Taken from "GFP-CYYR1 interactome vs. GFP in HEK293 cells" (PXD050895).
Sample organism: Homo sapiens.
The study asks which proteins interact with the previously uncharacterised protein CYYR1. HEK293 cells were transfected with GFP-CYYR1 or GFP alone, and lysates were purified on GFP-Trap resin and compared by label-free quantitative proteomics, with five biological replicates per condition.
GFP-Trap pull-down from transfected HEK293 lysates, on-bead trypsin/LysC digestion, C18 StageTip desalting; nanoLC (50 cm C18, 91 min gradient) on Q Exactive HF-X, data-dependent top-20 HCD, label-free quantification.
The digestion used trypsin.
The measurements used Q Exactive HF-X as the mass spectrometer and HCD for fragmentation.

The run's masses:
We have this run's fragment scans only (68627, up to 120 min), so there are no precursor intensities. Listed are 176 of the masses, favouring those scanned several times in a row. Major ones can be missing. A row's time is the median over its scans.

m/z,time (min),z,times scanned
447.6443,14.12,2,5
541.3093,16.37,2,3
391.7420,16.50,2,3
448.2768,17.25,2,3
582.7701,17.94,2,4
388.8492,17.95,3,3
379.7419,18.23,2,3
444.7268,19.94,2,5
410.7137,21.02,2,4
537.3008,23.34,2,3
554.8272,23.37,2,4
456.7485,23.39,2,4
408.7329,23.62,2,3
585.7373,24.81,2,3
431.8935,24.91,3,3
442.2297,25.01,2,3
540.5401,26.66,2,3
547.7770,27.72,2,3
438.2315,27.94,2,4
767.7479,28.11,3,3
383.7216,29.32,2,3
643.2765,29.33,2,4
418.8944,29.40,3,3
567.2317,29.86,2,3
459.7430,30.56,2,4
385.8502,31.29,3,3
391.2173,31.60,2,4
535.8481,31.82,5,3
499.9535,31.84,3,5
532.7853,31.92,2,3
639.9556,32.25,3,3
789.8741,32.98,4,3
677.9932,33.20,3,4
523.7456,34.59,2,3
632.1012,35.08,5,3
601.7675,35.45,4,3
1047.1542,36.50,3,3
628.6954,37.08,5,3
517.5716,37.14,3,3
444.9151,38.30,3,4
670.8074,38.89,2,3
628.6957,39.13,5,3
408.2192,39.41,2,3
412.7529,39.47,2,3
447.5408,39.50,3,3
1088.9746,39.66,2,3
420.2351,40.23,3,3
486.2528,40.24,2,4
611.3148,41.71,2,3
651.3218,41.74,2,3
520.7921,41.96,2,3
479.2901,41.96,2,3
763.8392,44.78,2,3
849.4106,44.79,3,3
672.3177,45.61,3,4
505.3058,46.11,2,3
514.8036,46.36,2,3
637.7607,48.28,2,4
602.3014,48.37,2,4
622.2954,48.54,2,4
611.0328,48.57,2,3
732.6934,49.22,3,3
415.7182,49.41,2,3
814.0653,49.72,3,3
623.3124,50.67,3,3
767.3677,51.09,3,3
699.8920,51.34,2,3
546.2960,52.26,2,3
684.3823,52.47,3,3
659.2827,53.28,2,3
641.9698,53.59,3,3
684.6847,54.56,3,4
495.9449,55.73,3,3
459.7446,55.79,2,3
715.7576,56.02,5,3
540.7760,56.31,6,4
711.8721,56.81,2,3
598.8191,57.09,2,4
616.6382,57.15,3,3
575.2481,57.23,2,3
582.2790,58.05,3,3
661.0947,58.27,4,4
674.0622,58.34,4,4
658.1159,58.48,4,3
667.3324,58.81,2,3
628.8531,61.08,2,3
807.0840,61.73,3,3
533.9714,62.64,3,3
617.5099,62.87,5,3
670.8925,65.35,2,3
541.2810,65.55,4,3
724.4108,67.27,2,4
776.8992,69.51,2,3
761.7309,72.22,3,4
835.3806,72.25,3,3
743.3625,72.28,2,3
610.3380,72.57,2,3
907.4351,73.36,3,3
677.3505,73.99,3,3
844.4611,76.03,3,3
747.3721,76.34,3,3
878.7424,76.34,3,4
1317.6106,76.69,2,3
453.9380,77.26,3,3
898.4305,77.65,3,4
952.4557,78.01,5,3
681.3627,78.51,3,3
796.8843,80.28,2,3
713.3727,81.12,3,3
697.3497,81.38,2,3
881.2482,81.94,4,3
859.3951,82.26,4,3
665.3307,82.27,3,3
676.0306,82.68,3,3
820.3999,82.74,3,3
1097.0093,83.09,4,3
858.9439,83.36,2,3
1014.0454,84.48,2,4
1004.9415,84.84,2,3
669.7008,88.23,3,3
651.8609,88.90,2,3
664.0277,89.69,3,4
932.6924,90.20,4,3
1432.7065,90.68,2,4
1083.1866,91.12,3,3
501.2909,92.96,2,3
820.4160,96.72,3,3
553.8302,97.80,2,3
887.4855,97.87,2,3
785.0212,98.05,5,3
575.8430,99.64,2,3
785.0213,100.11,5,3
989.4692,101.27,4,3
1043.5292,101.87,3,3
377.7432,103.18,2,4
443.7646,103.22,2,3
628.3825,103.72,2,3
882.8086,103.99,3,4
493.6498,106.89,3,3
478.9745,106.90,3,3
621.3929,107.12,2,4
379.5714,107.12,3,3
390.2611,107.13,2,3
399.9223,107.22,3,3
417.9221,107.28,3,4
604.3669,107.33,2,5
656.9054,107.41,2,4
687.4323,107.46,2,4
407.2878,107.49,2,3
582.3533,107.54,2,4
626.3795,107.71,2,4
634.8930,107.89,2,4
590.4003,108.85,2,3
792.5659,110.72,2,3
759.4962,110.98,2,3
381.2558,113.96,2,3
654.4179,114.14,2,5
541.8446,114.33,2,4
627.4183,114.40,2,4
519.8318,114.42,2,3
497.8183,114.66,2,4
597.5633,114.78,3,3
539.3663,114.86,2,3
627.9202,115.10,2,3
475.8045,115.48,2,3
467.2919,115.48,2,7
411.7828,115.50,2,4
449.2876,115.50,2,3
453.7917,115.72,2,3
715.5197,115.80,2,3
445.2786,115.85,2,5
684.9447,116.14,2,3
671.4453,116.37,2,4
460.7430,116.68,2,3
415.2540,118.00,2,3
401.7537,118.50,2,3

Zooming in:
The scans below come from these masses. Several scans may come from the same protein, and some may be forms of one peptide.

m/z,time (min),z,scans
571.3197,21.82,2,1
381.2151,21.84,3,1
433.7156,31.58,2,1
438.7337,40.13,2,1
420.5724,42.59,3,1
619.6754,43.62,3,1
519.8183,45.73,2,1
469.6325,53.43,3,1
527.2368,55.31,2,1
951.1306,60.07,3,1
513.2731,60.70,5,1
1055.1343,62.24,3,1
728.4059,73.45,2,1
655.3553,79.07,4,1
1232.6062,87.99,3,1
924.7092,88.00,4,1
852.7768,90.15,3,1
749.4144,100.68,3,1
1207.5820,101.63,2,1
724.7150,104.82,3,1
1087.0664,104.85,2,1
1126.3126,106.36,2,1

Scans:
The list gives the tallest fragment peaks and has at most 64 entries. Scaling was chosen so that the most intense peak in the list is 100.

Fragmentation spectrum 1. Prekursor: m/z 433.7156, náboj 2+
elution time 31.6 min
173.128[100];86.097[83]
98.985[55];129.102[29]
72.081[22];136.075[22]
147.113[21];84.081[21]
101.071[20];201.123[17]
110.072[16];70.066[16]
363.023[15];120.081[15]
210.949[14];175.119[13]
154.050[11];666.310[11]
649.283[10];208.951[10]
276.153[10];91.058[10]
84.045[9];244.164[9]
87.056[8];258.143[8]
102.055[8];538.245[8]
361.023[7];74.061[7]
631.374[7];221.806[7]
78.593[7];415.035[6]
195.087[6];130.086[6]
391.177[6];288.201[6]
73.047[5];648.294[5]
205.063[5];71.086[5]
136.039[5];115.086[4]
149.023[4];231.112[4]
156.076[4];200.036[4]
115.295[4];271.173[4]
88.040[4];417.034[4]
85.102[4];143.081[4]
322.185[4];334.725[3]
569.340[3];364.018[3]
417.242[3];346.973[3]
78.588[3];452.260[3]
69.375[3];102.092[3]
Peaks accounted for: 147.113 y1; 276.153 y2; 391.177 y3; 538.245 y4; 666.310 y5; 201.123 b2; 129.102 y1-H2O; 130.086 y1-NH3; 258.143 y2-H2O; 648.294 y5-H2O; 649.283 y5-NH3; 173.128 a2; 84.045 imm(E-H2O); 84.081 imm(K-NH3); 86.097 imm(L/I); 88.040 imm(D); 101.071 imm(Q); 102.055 imm(E); 120.081 imm(F)
Ranked matches:
  SLQFDEK (almost certain, 99%)

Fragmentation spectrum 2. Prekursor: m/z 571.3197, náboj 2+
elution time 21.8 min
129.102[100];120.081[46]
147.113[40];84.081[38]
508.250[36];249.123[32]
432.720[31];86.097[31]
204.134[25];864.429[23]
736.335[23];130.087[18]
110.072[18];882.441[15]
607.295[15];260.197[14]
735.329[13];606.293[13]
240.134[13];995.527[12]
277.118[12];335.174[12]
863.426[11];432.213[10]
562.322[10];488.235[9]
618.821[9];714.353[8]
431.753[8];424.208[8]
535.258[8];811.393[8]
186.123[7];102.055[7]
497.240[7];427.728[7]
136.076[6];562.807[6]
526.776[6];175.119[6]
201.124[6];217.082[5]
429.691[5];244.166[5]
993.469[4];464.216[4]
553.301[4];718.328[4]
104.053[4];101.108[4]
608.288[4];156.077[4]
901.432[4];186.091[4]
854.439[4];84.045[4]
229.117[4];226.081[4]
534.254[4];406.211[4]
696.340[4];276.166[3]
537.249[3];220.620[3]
Peaks accounted for: 147.113 y1; 260.197 y2; 714.353 b6; 882.441 b8; 995.527 b9; 129.102 y1-H2O; 130.087 y1-NH3; 226.081 b2-H2O; 696.340 b6-H2O; 864.429 b8-H2O; 432.720 b8-H2O++; 102.055 a1; 562.807 p-NH3++; 84.045 imm(E-H2O); 84.081 imm(K-NH3); 86.097 imm(L/I); 101.108 imm(K)
Ranked matches:
  ENTVRNPALK (highly likely, 90%)
Probable second peptide in the scan: FEKEAAEMGK (2+, m/z 570.27): 204.134 y2; 277.118 b2; 335.174 y3; 464.216 y4; 534.254 b4; 535.258 y5; 606.293 y6; 735.329 y7; 863.426 y8

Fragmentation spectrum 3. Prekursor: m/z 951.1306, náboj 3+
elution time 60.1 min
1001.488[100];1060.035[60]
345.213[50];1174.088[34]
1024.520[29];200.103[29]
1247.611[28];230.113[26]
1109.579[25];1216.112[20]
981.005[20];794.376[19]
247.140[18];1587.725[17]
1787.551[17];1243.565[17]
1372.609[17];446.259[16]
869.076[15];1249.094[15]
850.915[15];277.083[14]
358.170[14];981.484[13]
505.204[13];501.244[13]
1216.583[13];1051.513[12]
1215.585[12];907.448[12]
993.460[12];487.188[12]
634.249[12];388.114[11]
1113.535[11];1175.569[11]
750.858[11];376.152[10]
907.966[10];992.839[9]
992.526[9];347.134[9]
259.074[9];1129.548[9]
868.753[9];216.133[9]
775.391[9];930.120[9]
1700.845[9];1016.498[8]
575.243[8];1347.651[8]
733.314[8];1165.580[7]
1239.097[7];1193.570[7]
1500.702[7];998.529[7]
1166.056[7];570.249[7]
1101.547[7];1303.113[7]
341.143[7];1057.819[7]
Peaks accounted for: 345.213 y3; 446.259 y4; 775.391 y7; 1001.488 y9; 501.244 y9++; 1129.548 y10; 1372.609 y12; 1500.702 y13; 750.858 y13++; 794.376 y14++; 1700.845 y15; 850.915 y15++; 981.005 y17++; 1024.520 y18++; 1060.035 y19++; 1109.579 y20++; 1174.088 y21++; 1247.611 y22++; 230.113 b3; 358.170 b4; 505.204 b5; 634.249 b6; 733.314 b7; 1051.513 y19-NH3++; 1165.580 y21-NH3++; 1239.097 y22-NH3++; 1303.113 y23-NH3++; 341.143 b4-NH3; 487.188 b5-H2O; 570.249 b6-CH4SO; 200.103 AQ internal; 216.133 SK internal; 259.074 M(+15.99)E-H2O internal; 277.083 M(+15.99)E internal; 347.134 AQM(+15.99) internal; 376.152 M(+15.99)EV internal
Ranked matches:
  SAAQM(+15.99)EVASFLLSKENQPENSQTPTK (almost certain, 99%)

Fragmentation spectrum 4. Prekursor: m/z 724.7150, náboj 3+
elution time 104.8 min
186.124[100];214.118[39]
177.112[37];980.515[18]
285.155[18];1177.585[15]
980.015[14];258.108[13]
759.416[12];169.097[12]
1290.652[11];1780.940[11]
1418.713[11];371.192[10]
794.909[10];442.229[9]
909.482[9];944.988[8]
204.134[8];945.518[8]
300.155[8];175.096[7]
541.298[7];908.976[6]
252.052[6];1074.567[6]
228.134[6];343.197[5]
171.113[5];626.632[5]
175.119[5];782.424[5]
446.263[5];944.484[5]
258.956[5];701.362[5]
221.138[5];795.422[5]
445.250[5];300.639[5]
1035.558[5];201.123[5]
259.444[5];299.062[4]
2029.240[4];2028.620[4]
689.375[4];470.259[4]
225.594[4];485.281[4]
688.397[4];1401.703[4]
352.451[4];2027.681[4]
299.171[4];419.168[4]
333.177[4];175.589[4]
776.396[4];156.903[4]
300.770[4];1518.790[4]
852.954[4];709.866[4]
Peaks accounted for: 204.134 y2; 333.177 y3; 446.263 y4; 688.397 y6; 1074.567 y10; 1177.585 y11; 1290.652 y12; 1418.713 y13; 709.866 y13++; 794.909 y15++; 908.976 y17++; 944.484 y18++; 980.015 y19++; 214.118 b2; 285.155 b3; 1401.703 y13-NH3; 701.362 y13-NH3++; 186.124 a2; 171.113 VA internal; 228.134 VQ internal; 258.108 AAD internal; 299.171 AVQ internal; 300.155 ADI internal; 371.192 AADI internal; 909.482 y17++ iso1; 944.988 y18++ iso1; 980.515 y19++ iso1
Ranked matches:
  NVAADIAVQLCESVANKLEGK (almost certain, 99%)

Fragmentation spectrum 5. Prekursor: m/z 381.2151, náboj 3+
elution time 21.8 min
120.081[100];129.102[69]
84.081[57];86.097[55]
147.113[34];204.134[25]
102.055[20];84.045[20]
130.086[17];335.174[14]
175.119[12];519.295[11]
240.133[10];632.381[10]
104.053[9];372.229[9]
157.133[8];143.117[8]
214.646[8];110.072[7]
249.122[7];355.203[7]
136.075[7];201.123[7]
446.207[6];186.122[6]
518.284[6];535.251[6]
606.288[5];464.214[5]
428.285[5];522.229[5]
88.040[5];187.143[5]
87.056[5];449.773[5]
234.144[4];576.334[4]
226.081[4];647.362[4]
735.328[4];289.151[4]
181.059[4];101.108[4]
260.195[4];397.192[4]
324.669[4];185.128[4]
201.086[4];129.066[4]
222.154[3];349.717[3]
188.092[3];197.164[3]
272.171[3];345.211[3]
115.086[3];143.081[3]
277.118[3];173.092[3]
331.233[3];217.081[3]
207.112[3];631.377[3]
Peaks accounted for: 147.113 y1; 260.195 y2; 331.233 y3; 428.285 y4; 214.646 y4++; 349.717 y6++; 449.773 y8++; 129.102 y1-H2O; 130.086 y1-NH3; 226.081 b2-H2O; 102.055 a1; 84.045 imm(E-H2O); 84.081 imm(K-NH3); 86.097 imm(L/I); 87.056 imm(N); 101.108 imm(K)
Ranked matches:
  ENTVRNPALK (almost certain, 99%)
Probable second peptide in the scan: FEKEAAEMGK (3+, m/z 380.52): 204.134 y2; 277.118 b2; 335.174 y3; 464.214 y4; 535.251 y5; 606.288 y6; 735.328 y7

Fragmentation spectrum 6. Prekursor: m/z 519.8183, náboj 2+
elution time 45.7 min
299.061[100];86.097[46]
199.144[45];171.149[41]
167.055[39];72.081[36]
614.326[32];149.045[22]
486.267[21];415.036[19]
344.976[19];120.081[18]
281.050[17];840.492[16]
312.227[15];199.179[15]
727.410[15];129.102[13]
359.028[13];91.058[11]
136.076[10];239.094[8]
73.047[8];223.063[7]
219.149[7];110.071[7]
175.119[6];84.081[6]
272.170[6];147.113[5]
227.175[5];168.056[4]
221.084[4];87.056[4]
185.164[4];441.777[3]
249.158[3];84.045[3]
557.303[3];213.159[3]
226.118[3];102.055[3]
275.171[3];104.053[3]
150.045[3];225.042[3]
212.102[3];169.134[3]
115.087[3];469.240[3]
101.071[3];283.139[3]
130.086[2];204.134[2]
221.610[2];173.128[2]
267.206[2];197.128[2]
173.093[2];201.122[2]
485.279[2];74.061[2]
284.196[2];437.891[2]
Peaks accounted for: 147.113 y1; 204.134 y2; 275.171 y3; 486.267 y5; 557.303 y6; 614.326 y7; 727.410 y8; 840.492 y9; 199.144 b2; 312.227 b3; 129.102 y1-H2O; 130.086 y1-NH3; 469.240 y5-NH3; 171.149 a2; 226.118 GAP internal; 283.139 APN internal; 284.196 LLG internal; 72.081 imm(V); 84.081 imm(K-NH3); 86.097 imm(L/I); 87.056 imm(N)
Ranked matches:
  VVLLGAPNAGK (almost certain, 99%)

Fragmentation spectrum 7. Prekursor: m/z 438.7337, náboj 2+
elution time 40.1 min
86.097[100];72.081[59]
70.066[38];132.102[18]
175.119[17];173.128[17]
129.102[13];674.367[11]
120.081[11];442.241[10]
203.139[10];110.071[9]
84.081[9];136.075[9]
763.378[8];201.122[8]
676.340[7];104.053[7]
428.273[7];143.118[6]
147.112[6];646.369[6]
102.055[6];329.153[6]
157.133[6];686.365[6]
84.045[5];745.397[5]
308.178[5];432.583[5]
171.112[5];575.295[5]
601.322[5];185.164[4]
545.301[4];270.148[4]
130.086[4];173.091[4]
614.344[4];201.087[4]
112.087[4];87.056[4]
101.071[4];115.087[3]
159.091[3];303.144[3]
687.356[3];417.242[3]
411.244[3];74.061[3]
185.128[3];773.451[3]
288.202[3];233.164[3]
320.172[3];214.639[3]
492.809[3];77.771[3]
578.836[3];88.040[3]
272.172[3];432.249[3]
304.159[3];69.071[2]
Peaks accounted for: 175.119 y1; 288.202 y2; 417.242 y3; 545.301 y4; 676.340 y5; 763.378 y6; 201.122 b2; 173.128 a2; 84.045 imm(E-H2O); 86.097 imm(L/I); 101.071 imm(Q); 102.055 imm(E); 104.053 imm(M); 112.087 imm(R-NH3)
Ranked matches:
  LSMQELR (almost certain, 98%)

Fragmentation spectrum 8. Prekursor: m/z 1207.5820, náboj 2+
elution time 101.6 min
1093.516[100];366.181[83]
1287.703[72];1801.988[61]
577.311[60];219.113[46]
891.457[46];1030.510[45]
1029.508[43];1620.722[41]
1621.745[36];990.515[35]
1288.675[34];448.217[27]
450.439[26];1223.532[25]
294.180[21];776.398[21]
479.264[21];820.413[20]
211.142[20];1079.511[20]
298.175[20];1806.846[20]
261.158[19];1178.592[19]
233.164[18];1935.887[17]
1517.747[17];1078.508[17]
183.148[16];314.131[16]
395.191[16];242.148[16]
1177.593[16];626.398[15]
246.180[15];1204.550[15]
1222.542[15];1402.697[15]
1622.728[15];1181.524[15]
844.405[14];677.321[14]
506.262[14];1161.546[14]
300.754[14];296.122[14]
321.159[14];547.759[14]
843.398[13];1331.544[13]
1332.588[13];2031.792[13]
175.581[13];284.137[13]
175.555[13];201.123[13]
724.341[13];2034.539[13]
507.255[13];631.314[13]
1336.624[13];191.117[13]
Peaks accounted for: 246.180 y2; 506.262 y4; 820.413 y7; 891.457 y8; 990.515 y9; 1287.703 y12; 1517.747 y14; 1806.846 y17; 1935.887 y18; 219.113 b2; 366.181 b3; 479.264 b4; 677.321 b6-H2O; 776.398 b7-H2O; 191.117 a2; 296.122 DPT-H2O internal; 298.175 PTV internal; 314.131 DPT internal
Ranked matches:
  AFFIESVCDDPTVVASNIMEVK (almost certain, 99%)

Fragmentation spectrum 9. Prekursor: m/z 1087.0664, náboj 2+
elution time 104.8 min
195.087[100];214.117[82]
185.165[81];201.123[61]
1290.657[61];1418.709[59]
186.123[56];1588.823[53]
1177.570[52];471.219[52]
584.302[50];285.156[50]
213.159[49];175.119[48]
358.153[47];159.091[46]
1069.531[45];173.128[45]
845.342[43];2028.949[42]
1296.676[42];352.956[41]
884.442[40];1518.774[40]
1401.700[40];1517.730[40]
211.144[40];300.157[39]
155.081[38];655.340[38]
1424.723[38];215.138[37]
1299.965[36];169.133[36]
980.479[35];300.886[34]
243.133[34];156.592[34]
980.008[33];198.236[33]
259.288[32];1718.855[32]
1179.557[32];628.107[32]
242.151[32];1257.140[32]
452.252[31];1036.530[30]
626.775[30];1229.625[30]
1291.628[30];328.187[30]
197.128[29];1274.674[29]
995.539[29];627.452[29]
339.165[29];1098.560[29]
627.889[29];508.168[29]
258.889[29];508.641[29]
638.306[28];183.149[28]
Peaks accounted for: 1177.570 y11; 1290.657 y12; 1418.709 y13; 1588.823 y15; 980.008 y19++; 214.117 b2; 285.156 b3; 471.219 b5; 584.302 b6; 655.340 b7; 995.539 b10; 1098.560 b11; 1401.700 y13-NH3; 339.165 b4-NH3; 638.306 b7-NH3; 186.123 a2; 242.151 VAA internal
Ranked matches:
  NVAADIAVQLCESVANKLEGK with an M+1 precursor (highly likely, 90%)

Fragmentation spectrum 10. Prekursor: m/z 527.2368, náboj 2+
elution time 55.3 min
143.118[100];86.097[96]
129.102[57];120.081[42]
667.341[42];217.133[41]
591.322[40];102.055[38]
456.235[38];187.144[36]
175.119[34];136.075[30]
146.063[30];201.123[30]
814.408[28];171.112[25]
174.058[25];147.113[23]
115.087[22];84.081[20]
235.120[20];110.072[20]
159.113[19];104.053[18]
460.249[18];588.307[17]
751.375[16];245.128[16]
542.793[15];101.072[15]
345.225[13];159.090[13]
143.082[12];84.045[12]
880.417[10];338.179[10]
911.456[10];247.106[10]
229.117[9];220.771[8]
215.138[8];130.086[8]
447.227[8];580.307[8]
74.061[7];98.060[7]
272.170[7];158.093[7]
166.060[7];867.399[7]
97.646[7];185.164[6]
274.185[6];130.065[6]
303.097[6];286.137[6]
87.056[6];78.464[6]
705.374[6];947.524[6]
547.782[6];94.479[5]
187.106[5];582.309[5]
Peaks accounted for: 175.119 y1; 274.185 y2; 345.225 y3; 460.249 y4; 588.307 y5; 751.375 y6; 880.417 y7; 174.058 b1; 303.097 b2; 158.093 y1-NH3; 146.063 a1; 84.045 imm(E-H2O); 101.072 imm(Q); 102.055 imm(E); 104.053 imm(M); 136.075 imm(Y)
Ranked matches:
  (+42.01)-MEYQDAVR (almost certain, 99%)
Probable second peptide in the scan: AAPFSLEYR (2+, m/z 527.27): 143.082 b2; 338.179 y2; 580.307 y4; 667.341 y5; 814.408 y6; 911.456 y7

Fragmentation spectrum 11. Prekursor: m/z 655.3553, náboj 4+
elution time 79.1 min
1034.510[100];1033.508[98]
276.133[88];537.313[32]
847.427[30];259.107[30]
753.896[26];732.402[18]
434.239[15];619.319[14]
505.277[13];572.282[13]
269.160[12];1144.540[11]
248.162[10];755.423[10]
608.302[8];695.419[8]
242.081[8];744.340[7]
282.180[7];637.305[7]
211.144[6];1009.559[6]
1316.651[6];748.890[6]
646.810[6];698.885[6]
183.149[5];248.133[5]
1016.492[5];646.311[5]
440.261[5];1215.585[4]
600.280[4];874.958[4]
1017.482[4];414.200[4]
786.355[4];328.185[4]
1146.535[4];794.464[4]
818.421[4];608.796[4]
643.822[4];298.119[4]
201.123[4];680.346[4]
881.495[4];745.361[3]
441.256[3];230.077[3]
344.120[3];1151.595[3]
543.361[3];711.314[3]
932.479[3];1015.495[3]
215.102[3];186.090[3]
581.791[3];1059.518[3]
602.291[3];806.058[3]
Peaks accounted for: 744.340 y6; 1215.585 y10; 608.302 y10++; 643.822 y11++; 748.890 y13++; 695.419 b7; 881.495 b8; 441.256 b8++; 1009.559 b9; 505.277 b9++; 680.346 y6-CH4SO; 1151.595 y10-CH4SO
Ranked matches:
  ASRPGLLWQLPLAPVFQPTSHM(+15.99)R (highly likely, 90%)
Probable second peptide in the scan: FQWDLNAWTK (2+, m/z 654.82): 248.162 y2; 276.133 b2; 434.239 y3; 619.319 y5; 732.402 y6; 847.427 y7; 1033.508 y8

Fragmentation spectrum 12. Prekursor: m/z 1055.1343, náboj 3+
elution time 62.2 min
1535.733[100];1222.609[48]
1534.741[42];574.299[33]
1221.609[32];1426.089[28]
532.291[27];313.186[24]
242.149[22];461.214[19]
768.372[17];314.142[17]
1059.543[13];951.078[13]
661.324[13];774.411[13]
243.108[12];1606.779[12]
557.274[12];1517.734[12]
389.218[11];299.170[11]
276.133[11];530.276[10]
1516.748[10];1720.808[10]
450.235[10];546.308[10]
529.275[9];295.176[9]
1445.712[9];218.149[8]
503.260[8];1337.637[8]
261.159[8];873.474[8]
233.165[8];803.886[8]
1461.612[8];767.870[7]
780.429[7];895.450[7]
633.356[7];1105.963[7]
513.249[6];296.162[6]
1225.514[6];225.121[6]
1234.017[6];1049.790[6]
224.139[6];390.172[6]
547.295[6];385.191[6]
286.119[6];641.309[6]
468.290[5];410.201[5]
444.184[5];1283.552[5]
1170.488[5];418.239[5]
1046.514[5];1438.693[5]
Peaks accounted for: 418.239 y3; 661.324 y5; 774.411 y6; 873.474 y7; 1059.543 y9; 530.276 y9++; 1105.963 y20++; 1234.017 y22++; 1283.552 y23++; 1426.089 y26++; 951.078 y26+++; 1461.612 y27++; 242.149 b2; 313.186 b3; 529.275 y4-H2O; 1225.514 y22-NH3++; 224.139 b2-H2O; 225.121 b2-NH3; 295.176 b3-H2O; 296.162 b3-NH3; 450.235 b5-NH3; 286.119 PGM internal; 385.191 PGMV internal; 513.249 PGMVQ internal; 641.309 PGMVQQ internal
Ranked matches:
  QLAPGMVQQM(+15.99)QSVCSDCNGE(-18.01)GEVINEKDR (less likely, 10%)
  QLAPGMVQQM(+15.99)QS(-18.01)VCSDCNGEGEVINEKDR (less likely, 10%)
  QLAPGMVQQM(+15.99)QSVCS(-18.01)DCNGEGEVINEKDR (less likely, 10%)
  QLAPGMVQQM(+15.99)QSVCSD(-18.01)CNGEGEVINEKDR (less likely, 10%)
The doubt is over which residue is modified.

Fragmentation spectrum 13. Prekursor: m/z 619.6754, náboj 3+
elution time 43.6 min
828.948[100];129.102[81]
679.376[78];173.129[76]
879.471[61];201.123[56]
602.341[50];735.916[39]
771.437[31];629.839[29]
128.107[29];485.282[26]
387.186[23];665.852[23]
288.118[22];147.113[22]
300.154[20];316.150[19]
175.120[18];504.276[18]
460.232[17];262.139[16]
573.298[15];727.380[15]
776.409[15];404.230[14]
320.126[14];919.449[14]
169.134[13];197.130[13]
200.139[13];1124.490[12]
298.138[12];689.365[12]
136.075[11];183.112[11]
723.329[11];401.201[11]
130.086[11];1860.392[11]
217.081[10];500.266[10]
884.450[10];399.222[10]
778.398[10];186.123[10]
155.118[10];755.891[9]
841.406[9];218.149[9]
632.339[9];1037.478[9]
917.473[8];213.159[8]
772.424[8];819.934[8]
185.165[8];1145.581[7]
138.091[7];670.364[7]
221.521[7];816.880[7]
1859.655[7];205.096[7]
Peaks accounted for: 147.113 y1; 262.139 y2; 504.276 y5; 632.339 y6; 917.473 y8; 1145.581 y10; 573.298 y10++; 629.839 y11++; 679.376 y12++; 735.916 y13++; 771.437 y14++; 828.948 y15++; 879.471 y16++; 201.123 b2; 316.150 b3; 387.186 b4; 500.266 b5; 129.102 y1-H2O; 130.086 y1-NH3; 670.364 y12-H2O++; 819.934 y15-H2O++; 183.112 b2-H2O; 298.138 b3-H2O; 173.129 a2; 185.165 IV-CO internal; 186.123 GK internal; 213.159 IV internal; 217.081 TD internal; 288.118 TDA internal; 300.154 DAI internal; 399.222 DAIV internal; 401.201 TDAI internal
Ranked matches:
  VTDAIVLLDREQGGKDK (almost certain, 99%)

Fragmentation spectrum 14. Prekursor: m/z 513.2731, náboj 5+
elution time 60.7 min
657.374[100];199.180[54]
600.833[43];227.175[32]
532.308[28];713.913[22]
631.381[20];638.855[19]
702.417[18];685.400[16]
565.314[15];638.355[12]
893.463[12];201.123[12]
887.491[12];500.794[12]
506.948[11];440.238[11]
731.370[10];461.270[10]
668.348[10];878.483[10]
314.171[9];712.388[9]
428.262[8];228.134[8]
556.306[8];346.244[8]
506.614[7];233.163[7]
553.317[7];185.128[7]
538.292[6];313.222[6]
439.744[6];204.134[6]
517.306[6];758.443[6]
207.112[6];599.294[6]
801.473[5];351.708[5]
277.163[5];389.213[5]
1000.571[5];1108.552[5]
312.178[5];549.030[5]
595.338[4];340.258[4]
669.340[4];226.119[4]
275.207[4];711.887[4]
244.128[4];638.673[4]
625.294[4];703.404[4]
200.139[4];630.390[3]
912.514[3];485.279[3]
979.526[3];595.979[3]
Peaks accounted for: 312.178 y2; 440.238 y3; 553.317 y4; 277.163 y4++; 668.348 y5; 878.483 y7; 439.744 y7++; 979.526 y8; 893.463 y15++; 595.979 y15+++; 638.673 y16+++; 731.370 y18+++; 389.213 b7++
Ranked matches:
  AVTVYDKPASFFKETPLDLQHR (highly likely, 90%)
Probable second peptide in the scan: ILLAELEQLKGQGK (3+, m/z 513.97): 204.134 y2; 227.175 b2; 340.258 b3; 517.306 y5; 630.390 y6; 887.491 y8; 1000.571 y9

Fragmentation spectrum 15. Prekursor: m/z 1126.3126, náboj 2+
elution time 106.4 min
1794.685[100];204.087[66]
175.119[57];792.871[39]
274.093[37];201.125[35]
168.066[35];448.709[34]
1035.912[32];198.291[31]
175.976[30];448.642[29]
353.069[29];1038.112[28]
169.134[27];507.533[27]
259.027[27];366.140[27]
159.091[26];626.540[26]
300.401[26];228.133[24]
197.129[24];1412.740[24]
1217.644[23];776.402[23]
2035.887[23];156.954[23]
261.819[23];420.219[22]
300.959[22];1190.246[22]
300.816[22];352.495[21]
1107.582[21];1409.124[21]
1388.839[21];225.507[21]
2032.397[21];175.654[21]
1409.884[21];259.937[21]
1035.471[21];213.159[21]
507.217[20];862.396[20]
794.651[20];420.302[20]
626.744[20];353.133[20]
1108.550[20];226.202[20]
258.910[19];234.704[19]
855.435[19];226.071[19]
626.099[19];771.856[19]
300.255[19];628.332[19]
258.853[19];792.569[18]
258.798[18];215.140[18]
Peaks accounted for: nothing assigned
Ranked matches: unassigned

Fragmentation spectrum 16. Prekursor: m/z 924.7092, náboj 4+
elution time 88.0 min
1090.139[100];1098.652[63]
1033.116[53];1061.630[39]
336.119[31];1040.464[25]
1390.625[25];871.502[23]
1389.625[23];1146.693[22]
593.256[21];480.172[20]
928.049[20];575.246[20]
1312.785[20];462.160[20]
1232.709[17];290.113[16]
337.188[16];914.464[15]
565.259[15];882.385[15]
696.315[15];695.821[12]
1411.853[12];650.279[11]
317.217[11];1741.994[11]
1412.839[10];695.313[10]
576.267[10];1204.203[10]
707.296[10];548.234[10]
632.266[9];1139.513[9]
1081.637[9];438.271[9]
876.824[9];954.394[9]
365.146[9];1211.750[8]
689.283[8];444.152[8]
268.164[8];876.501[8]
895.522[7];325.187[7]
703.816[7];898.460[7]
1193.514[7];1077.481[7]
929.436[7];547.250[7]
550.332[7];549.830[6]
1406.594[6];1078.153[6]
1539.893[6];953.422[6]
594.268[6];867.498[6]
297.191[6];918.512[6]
Peaks accounted for: 696.315 y7; 882.385 y8; 953.422 y9; 1040.464 y10; 1139.513 y11; 954.394 b8
Ranked matches:
  SAFQEEDFPALVSSVPKPGTAPTSLVSAWNSSSSSK (about even, 60%)

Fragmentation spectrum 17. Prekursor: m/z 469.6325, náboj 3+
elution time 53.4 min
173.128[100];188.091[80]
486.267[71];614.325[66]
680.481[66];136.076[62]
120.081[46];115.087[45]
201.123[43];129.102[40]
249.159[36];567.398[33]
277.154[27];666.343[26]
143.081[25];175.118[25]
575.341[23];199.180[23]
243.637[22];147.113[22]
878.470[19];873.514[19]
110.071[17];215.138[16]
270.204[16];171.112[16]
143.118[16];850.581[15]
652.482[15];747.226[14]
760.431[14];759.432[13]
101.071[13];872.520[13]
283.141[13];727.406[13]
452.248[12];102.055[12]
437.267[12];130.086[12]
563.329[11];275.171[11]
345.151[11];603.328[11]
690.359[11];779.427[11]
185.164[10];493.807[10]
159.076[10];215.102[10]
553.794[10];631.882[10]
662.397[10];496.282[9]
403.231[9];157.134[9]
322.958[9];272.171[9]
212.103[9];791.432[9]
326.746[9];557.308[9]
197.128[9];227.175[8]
Relative to scan 6, the neutral mass is about 368.25 Da heavier. Shared peaks include that scan's y1, y3, y5, y6, y7 and y8. Shifted by that mass: that scan's b2 to 567.398 (b5 here), b3 to 680.481 (b6 here).
Peaks accounted for: 147.113 y1; 275.171 y3; 486.267 y5; 243.637 y5++; 557.308 y6; 614.325 y7; 727.406 y8; 567.398 b5; 680.481 b6; 850.581 b8; 129.102 y1-H2O; 130.086 y1-NH3; 185.164 a2; 652.482 a6; 283.141 APN internal
Ranked matches:
  VLRVVLLGAPNAGK (almost certain, 99%)

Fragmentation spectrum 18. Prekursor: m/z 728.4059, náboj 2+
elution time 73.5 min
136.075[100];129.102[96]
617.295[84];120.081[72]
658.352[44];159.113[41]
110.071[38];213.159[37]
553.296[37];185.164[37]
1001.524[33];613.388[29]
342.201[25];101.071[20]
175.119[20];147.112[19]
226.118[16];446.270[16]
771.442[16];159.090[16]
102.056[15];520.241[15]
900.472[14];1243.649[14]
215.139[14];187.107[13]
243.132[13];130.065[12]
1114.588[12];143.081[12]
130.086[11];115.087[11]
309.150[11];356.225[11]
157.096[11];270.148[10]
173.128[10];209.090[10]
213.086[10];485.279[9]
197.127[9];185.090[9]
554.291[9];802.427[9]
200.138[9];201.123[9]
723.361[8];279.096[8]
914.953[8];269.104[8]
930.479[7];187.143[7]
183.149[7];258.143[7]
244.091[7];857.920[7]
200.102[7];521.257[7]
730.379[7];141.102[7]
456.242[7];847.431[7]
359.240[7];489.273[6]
Peaks accounted for: 175.119 y1; 446.270 y4; 658.352 y6; 900.472 y8; 1001.524 y9; 1243.649 y11; 213.159 b2; 342.201 b3; 185.164 a2; 102.056 imm(E)
Ranked matches:
  VLEITELPDGITR (almost certain, 99%)

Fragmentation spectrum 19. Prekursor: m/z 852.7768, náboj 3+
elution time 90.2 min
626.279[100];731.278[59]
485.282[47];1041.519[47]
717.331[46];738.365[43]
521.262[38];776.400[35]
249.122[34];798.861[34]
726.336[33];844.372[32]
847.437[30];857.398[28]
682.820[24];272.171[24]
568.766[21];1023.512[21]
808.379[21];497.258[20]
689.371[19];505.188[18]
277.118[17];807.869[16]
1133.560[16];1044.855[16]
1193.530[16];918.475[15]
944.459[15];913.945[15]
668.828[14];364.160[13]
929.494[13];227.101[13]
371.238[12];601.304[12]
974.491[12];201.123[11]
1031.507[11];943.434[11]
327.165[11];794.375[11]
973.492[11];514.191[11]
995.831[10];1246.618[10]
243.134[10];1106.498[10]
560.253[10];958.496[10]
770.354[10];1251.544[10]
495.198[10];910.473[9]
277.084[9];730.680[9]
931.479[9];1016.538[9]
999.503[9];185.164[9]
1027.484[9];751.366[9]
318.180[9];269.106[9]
Peaks accounted for: 944.459 y9; 1041.519 y10; 521.262 y10++; 327.165 b3; 1133.560 b10; 1246.618 b11; 1023.512 y10-H2O; 910.473 b18-H2O++
Ranked matches:
  (+42.01)-ANVADTKLYDILGVPPGASENELK (about even, 60%)

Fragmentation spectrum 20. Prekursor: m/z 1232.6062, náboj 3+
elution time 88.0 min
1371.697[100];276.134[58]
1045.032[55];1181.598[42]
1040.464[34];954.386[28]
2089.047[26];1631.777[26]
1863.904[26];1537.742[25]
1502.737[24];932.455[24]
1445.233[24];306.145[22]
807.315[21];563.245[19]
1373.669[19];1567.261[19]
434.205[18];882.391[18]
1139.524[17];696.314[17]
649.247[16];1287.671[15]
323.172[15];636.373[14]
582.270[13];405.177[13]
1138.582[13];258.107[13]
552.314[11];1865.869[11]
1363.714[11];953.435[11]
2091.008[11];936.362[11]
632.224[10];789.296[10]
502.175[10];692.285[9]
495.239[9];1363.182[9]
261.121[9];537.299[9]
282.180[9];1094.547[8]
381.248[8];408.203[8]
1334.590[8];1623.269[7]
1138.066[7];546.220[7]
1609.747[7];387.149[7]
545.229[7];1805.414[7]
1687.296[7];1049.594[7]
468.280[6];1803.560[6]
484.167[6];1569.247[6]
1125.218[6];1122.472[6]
Peaks accounted for: 408.203 y4; 495.239 y5; 582.270 y6; 696.314 y7; 882.391 y8; 953.435 y9; 1040.464 y10; 1139.524 y11; 1537.742 y15; 1863.904 y19; 932.455 y19++; 2089.047 y21; 1045.032 y21++; 1094.547 y22++; 1138.066 y23++; 1181.598 y24++; 1287.671 y26++; 1371.697 y28++; 1445.233 y29++; 1502.737 y30++; 1567.261 y31++; 1631.777 y32++; 306.145 b3; 434.205 b4; 563.245 b5; 692.285 b6; 807.315 b7; 954.386 b8; 1122.472 b10; 1623.269 y32-NH3++; 1687.296 y33-NH3++; 545.229 b5-H2O; 546.220 b5-NH3; 789.296 b7-H2O; 936.362 b8-H2O; 1363.182 b27-H2O++; 258.107 QE internal; 276.134 FQ internal; 282.180 PAL internal; 381.248 PALV internal; 387.149 QEE internal; 405.177 FQE internal; 468.280 PALVS internal; 502.175 QEED internal; 552.314 PKPGTA internal
Ranked matches:
  SAFQEEDFPALVSSVPKPGTAPTSLVSAWNSSSSSK (almost certain, 99%)

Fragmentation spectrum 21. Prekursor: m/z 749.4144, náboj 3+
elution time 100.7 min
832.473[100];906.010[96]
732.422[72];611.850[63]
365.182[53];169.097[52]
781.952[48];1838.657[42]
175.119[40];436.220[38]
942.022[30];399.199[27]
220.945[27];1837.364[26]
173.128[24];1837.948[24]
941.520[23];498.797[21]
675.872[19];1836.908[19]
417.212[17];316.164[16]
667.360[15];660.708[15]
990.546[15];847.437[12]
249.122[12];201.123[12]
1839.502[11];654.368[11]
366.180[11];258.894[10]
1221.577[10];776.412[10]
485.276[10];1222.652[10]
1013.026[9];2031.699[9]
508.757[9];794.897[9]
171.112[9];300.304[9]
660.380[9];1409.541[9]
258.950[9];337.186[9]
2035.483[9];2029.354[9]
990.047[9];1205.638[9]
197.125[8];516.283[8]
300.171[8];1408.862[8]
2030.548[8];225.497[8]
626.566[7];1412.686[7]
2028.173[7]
Peaks accounted for: 175.119 y1; 498.797 y9++; 611.850 y11++; 675.872 y12++; 732.422 y13++; 781.952 y14++; 832.473 y15++; 906.010 y16++; 941.520 y17++; 990.047 y18++; 365.182 b4; 436.220 b5; 667.360 y12-NH3++; 337.186 a4; 169.097 PA internal; 171.112 AV internal; 173.128 TV-CO internal; 201.123 TV internal; 249.122 FT internal; 316.164 PAF internal; 417.212 PAFT internal; 516.283 PAFTV internal; 942.022 y17++ iso1; 990.546 y18++ iso1
Ranked matches:
  (-17.03)-QGVPAFTVLQPEGPLAVLRDR (almost certain, 99%)

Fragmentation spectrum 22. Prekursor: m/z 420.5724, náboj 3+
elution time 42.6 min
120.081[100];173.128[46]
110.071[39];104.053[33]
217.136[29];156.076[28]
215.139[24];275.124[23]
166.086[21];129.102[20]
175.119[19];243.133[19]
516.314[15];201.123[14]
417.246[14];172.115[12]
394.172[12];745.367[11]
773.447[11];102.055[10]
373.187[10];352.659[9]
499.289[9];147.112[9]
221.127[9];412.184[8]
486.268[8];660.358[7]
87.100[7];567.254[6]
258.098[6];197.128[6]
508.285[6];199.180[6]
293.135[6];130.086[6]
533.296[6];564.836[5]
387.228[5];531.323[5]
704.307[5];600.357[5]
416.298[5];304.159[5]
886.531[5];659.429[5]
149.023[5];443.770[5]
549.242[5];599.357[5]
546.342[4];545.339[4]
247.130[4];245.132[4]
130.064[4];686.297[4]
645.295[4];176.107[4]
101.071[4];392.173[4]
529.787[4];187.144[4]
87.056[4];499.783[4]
Peaks accounted for: 147.112 y1; 531.323 y4; 660.358 y5; 773.447 y6; 387.228 y6++; 886.531 y7; 443.770 y7++; 508.285 y8++; 564.836 y9++; 245.132 b2; 129.102 y1-H2O; 130.086 y1-NH3; 499.289 y8-H2O++; 499.783 y8-NH3++; 217.136 a2; 101.071 imm(Q); 102.055 imm(E); 104.053 imm(M)
Ranked matches:
  MLEILEQQKK (almost certain, 99%)

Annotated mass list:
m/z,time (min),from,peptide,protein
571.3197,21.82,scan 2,ENTVRNPALK,FLAD1
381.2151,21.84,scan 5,ENTVRNPALK,FLAD1
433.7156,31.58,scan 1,SLQFDEK,RPAIN
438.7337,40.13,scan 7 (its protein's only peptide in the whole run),LSMQELR,NDC80 (rests on one peptide)
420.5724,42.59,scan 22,MLEILEQQKK,UMPS
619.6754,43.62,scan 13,VTDAIVLLDREQGGKDK,UMPS
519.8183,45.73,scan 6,VVLLGAPNAGK,ERAL1
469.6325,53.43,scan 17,VLRVVLLGAPNAGK,ERAL1
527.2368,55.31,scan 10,(+42.01)-MEYQDAVR,FPGS
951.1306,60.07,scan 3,SAAQM(+15.99)EVASFLLSKENQPENSQTPTK,CDC20
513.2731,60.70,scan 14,AVTVYDKPASFFKETPLDLQHR,ALG1
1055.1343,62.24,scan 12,QLAPGMVQQM(+15.99)QSVCSDCNGE(-18.01)GEVINEKDR (only a guess),"DNAJA2, if the peptide is right"
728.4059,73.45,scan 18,VLEITELPDGITR,R3HDM1
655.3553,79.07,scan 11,ASRPGLLWQLPLAPVFQPTSHM(+15.99)R,FPGS
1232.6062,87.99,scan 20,SAFQEEDFPALVSSVPKPGTAPTSLVSAWNSSSSSK,ZNF598
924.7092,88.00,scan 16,SAFQEEDFPALVSSVPKPGTAPTSLVSAWNSSSSSK (uncertain),"ZNF598, if the peptide is right"
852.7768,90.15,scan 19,(+42.01)-ANVADTKLYDILGVPPGASENELK (uncertain),"DNAJA2, if the peptide is right"
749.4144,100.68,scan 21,(-17.03)-QGVPAFTVLQPEGPLAVLRDR,FPGS
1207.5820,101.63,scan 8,AFFIESVCDDPTVVASNIMEVK,PFKFB3
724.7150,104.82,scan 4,NVAADIAVQLCESVANKLEGK,SRPRA
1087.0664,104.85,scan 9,NVAADIAVQLCESVANKLEGK with an M+1 precursor,SRPRA
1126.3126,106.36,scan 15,unlabelled,-

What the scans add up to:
- Scans 6 and 17: 2 peptides of GTPase Era, mitochondrial (ERAL1, O75616). These scans cover residues 113-126 of its 437 residues.
- Scans 10, 11 and 21: 3 peptides of Folylpolyglutamate synthase, mitochondrial (FPGS, Q05932). These scans cover residues 43-50, 249-269 and 330-352 of its 587 residues.
- Scans 13 and 22: 2 peptides of Uridine 5'-monophosphate synthase (UMPS, P11172). These scans cover residues 146-162 and 179-188 of its 480 residues.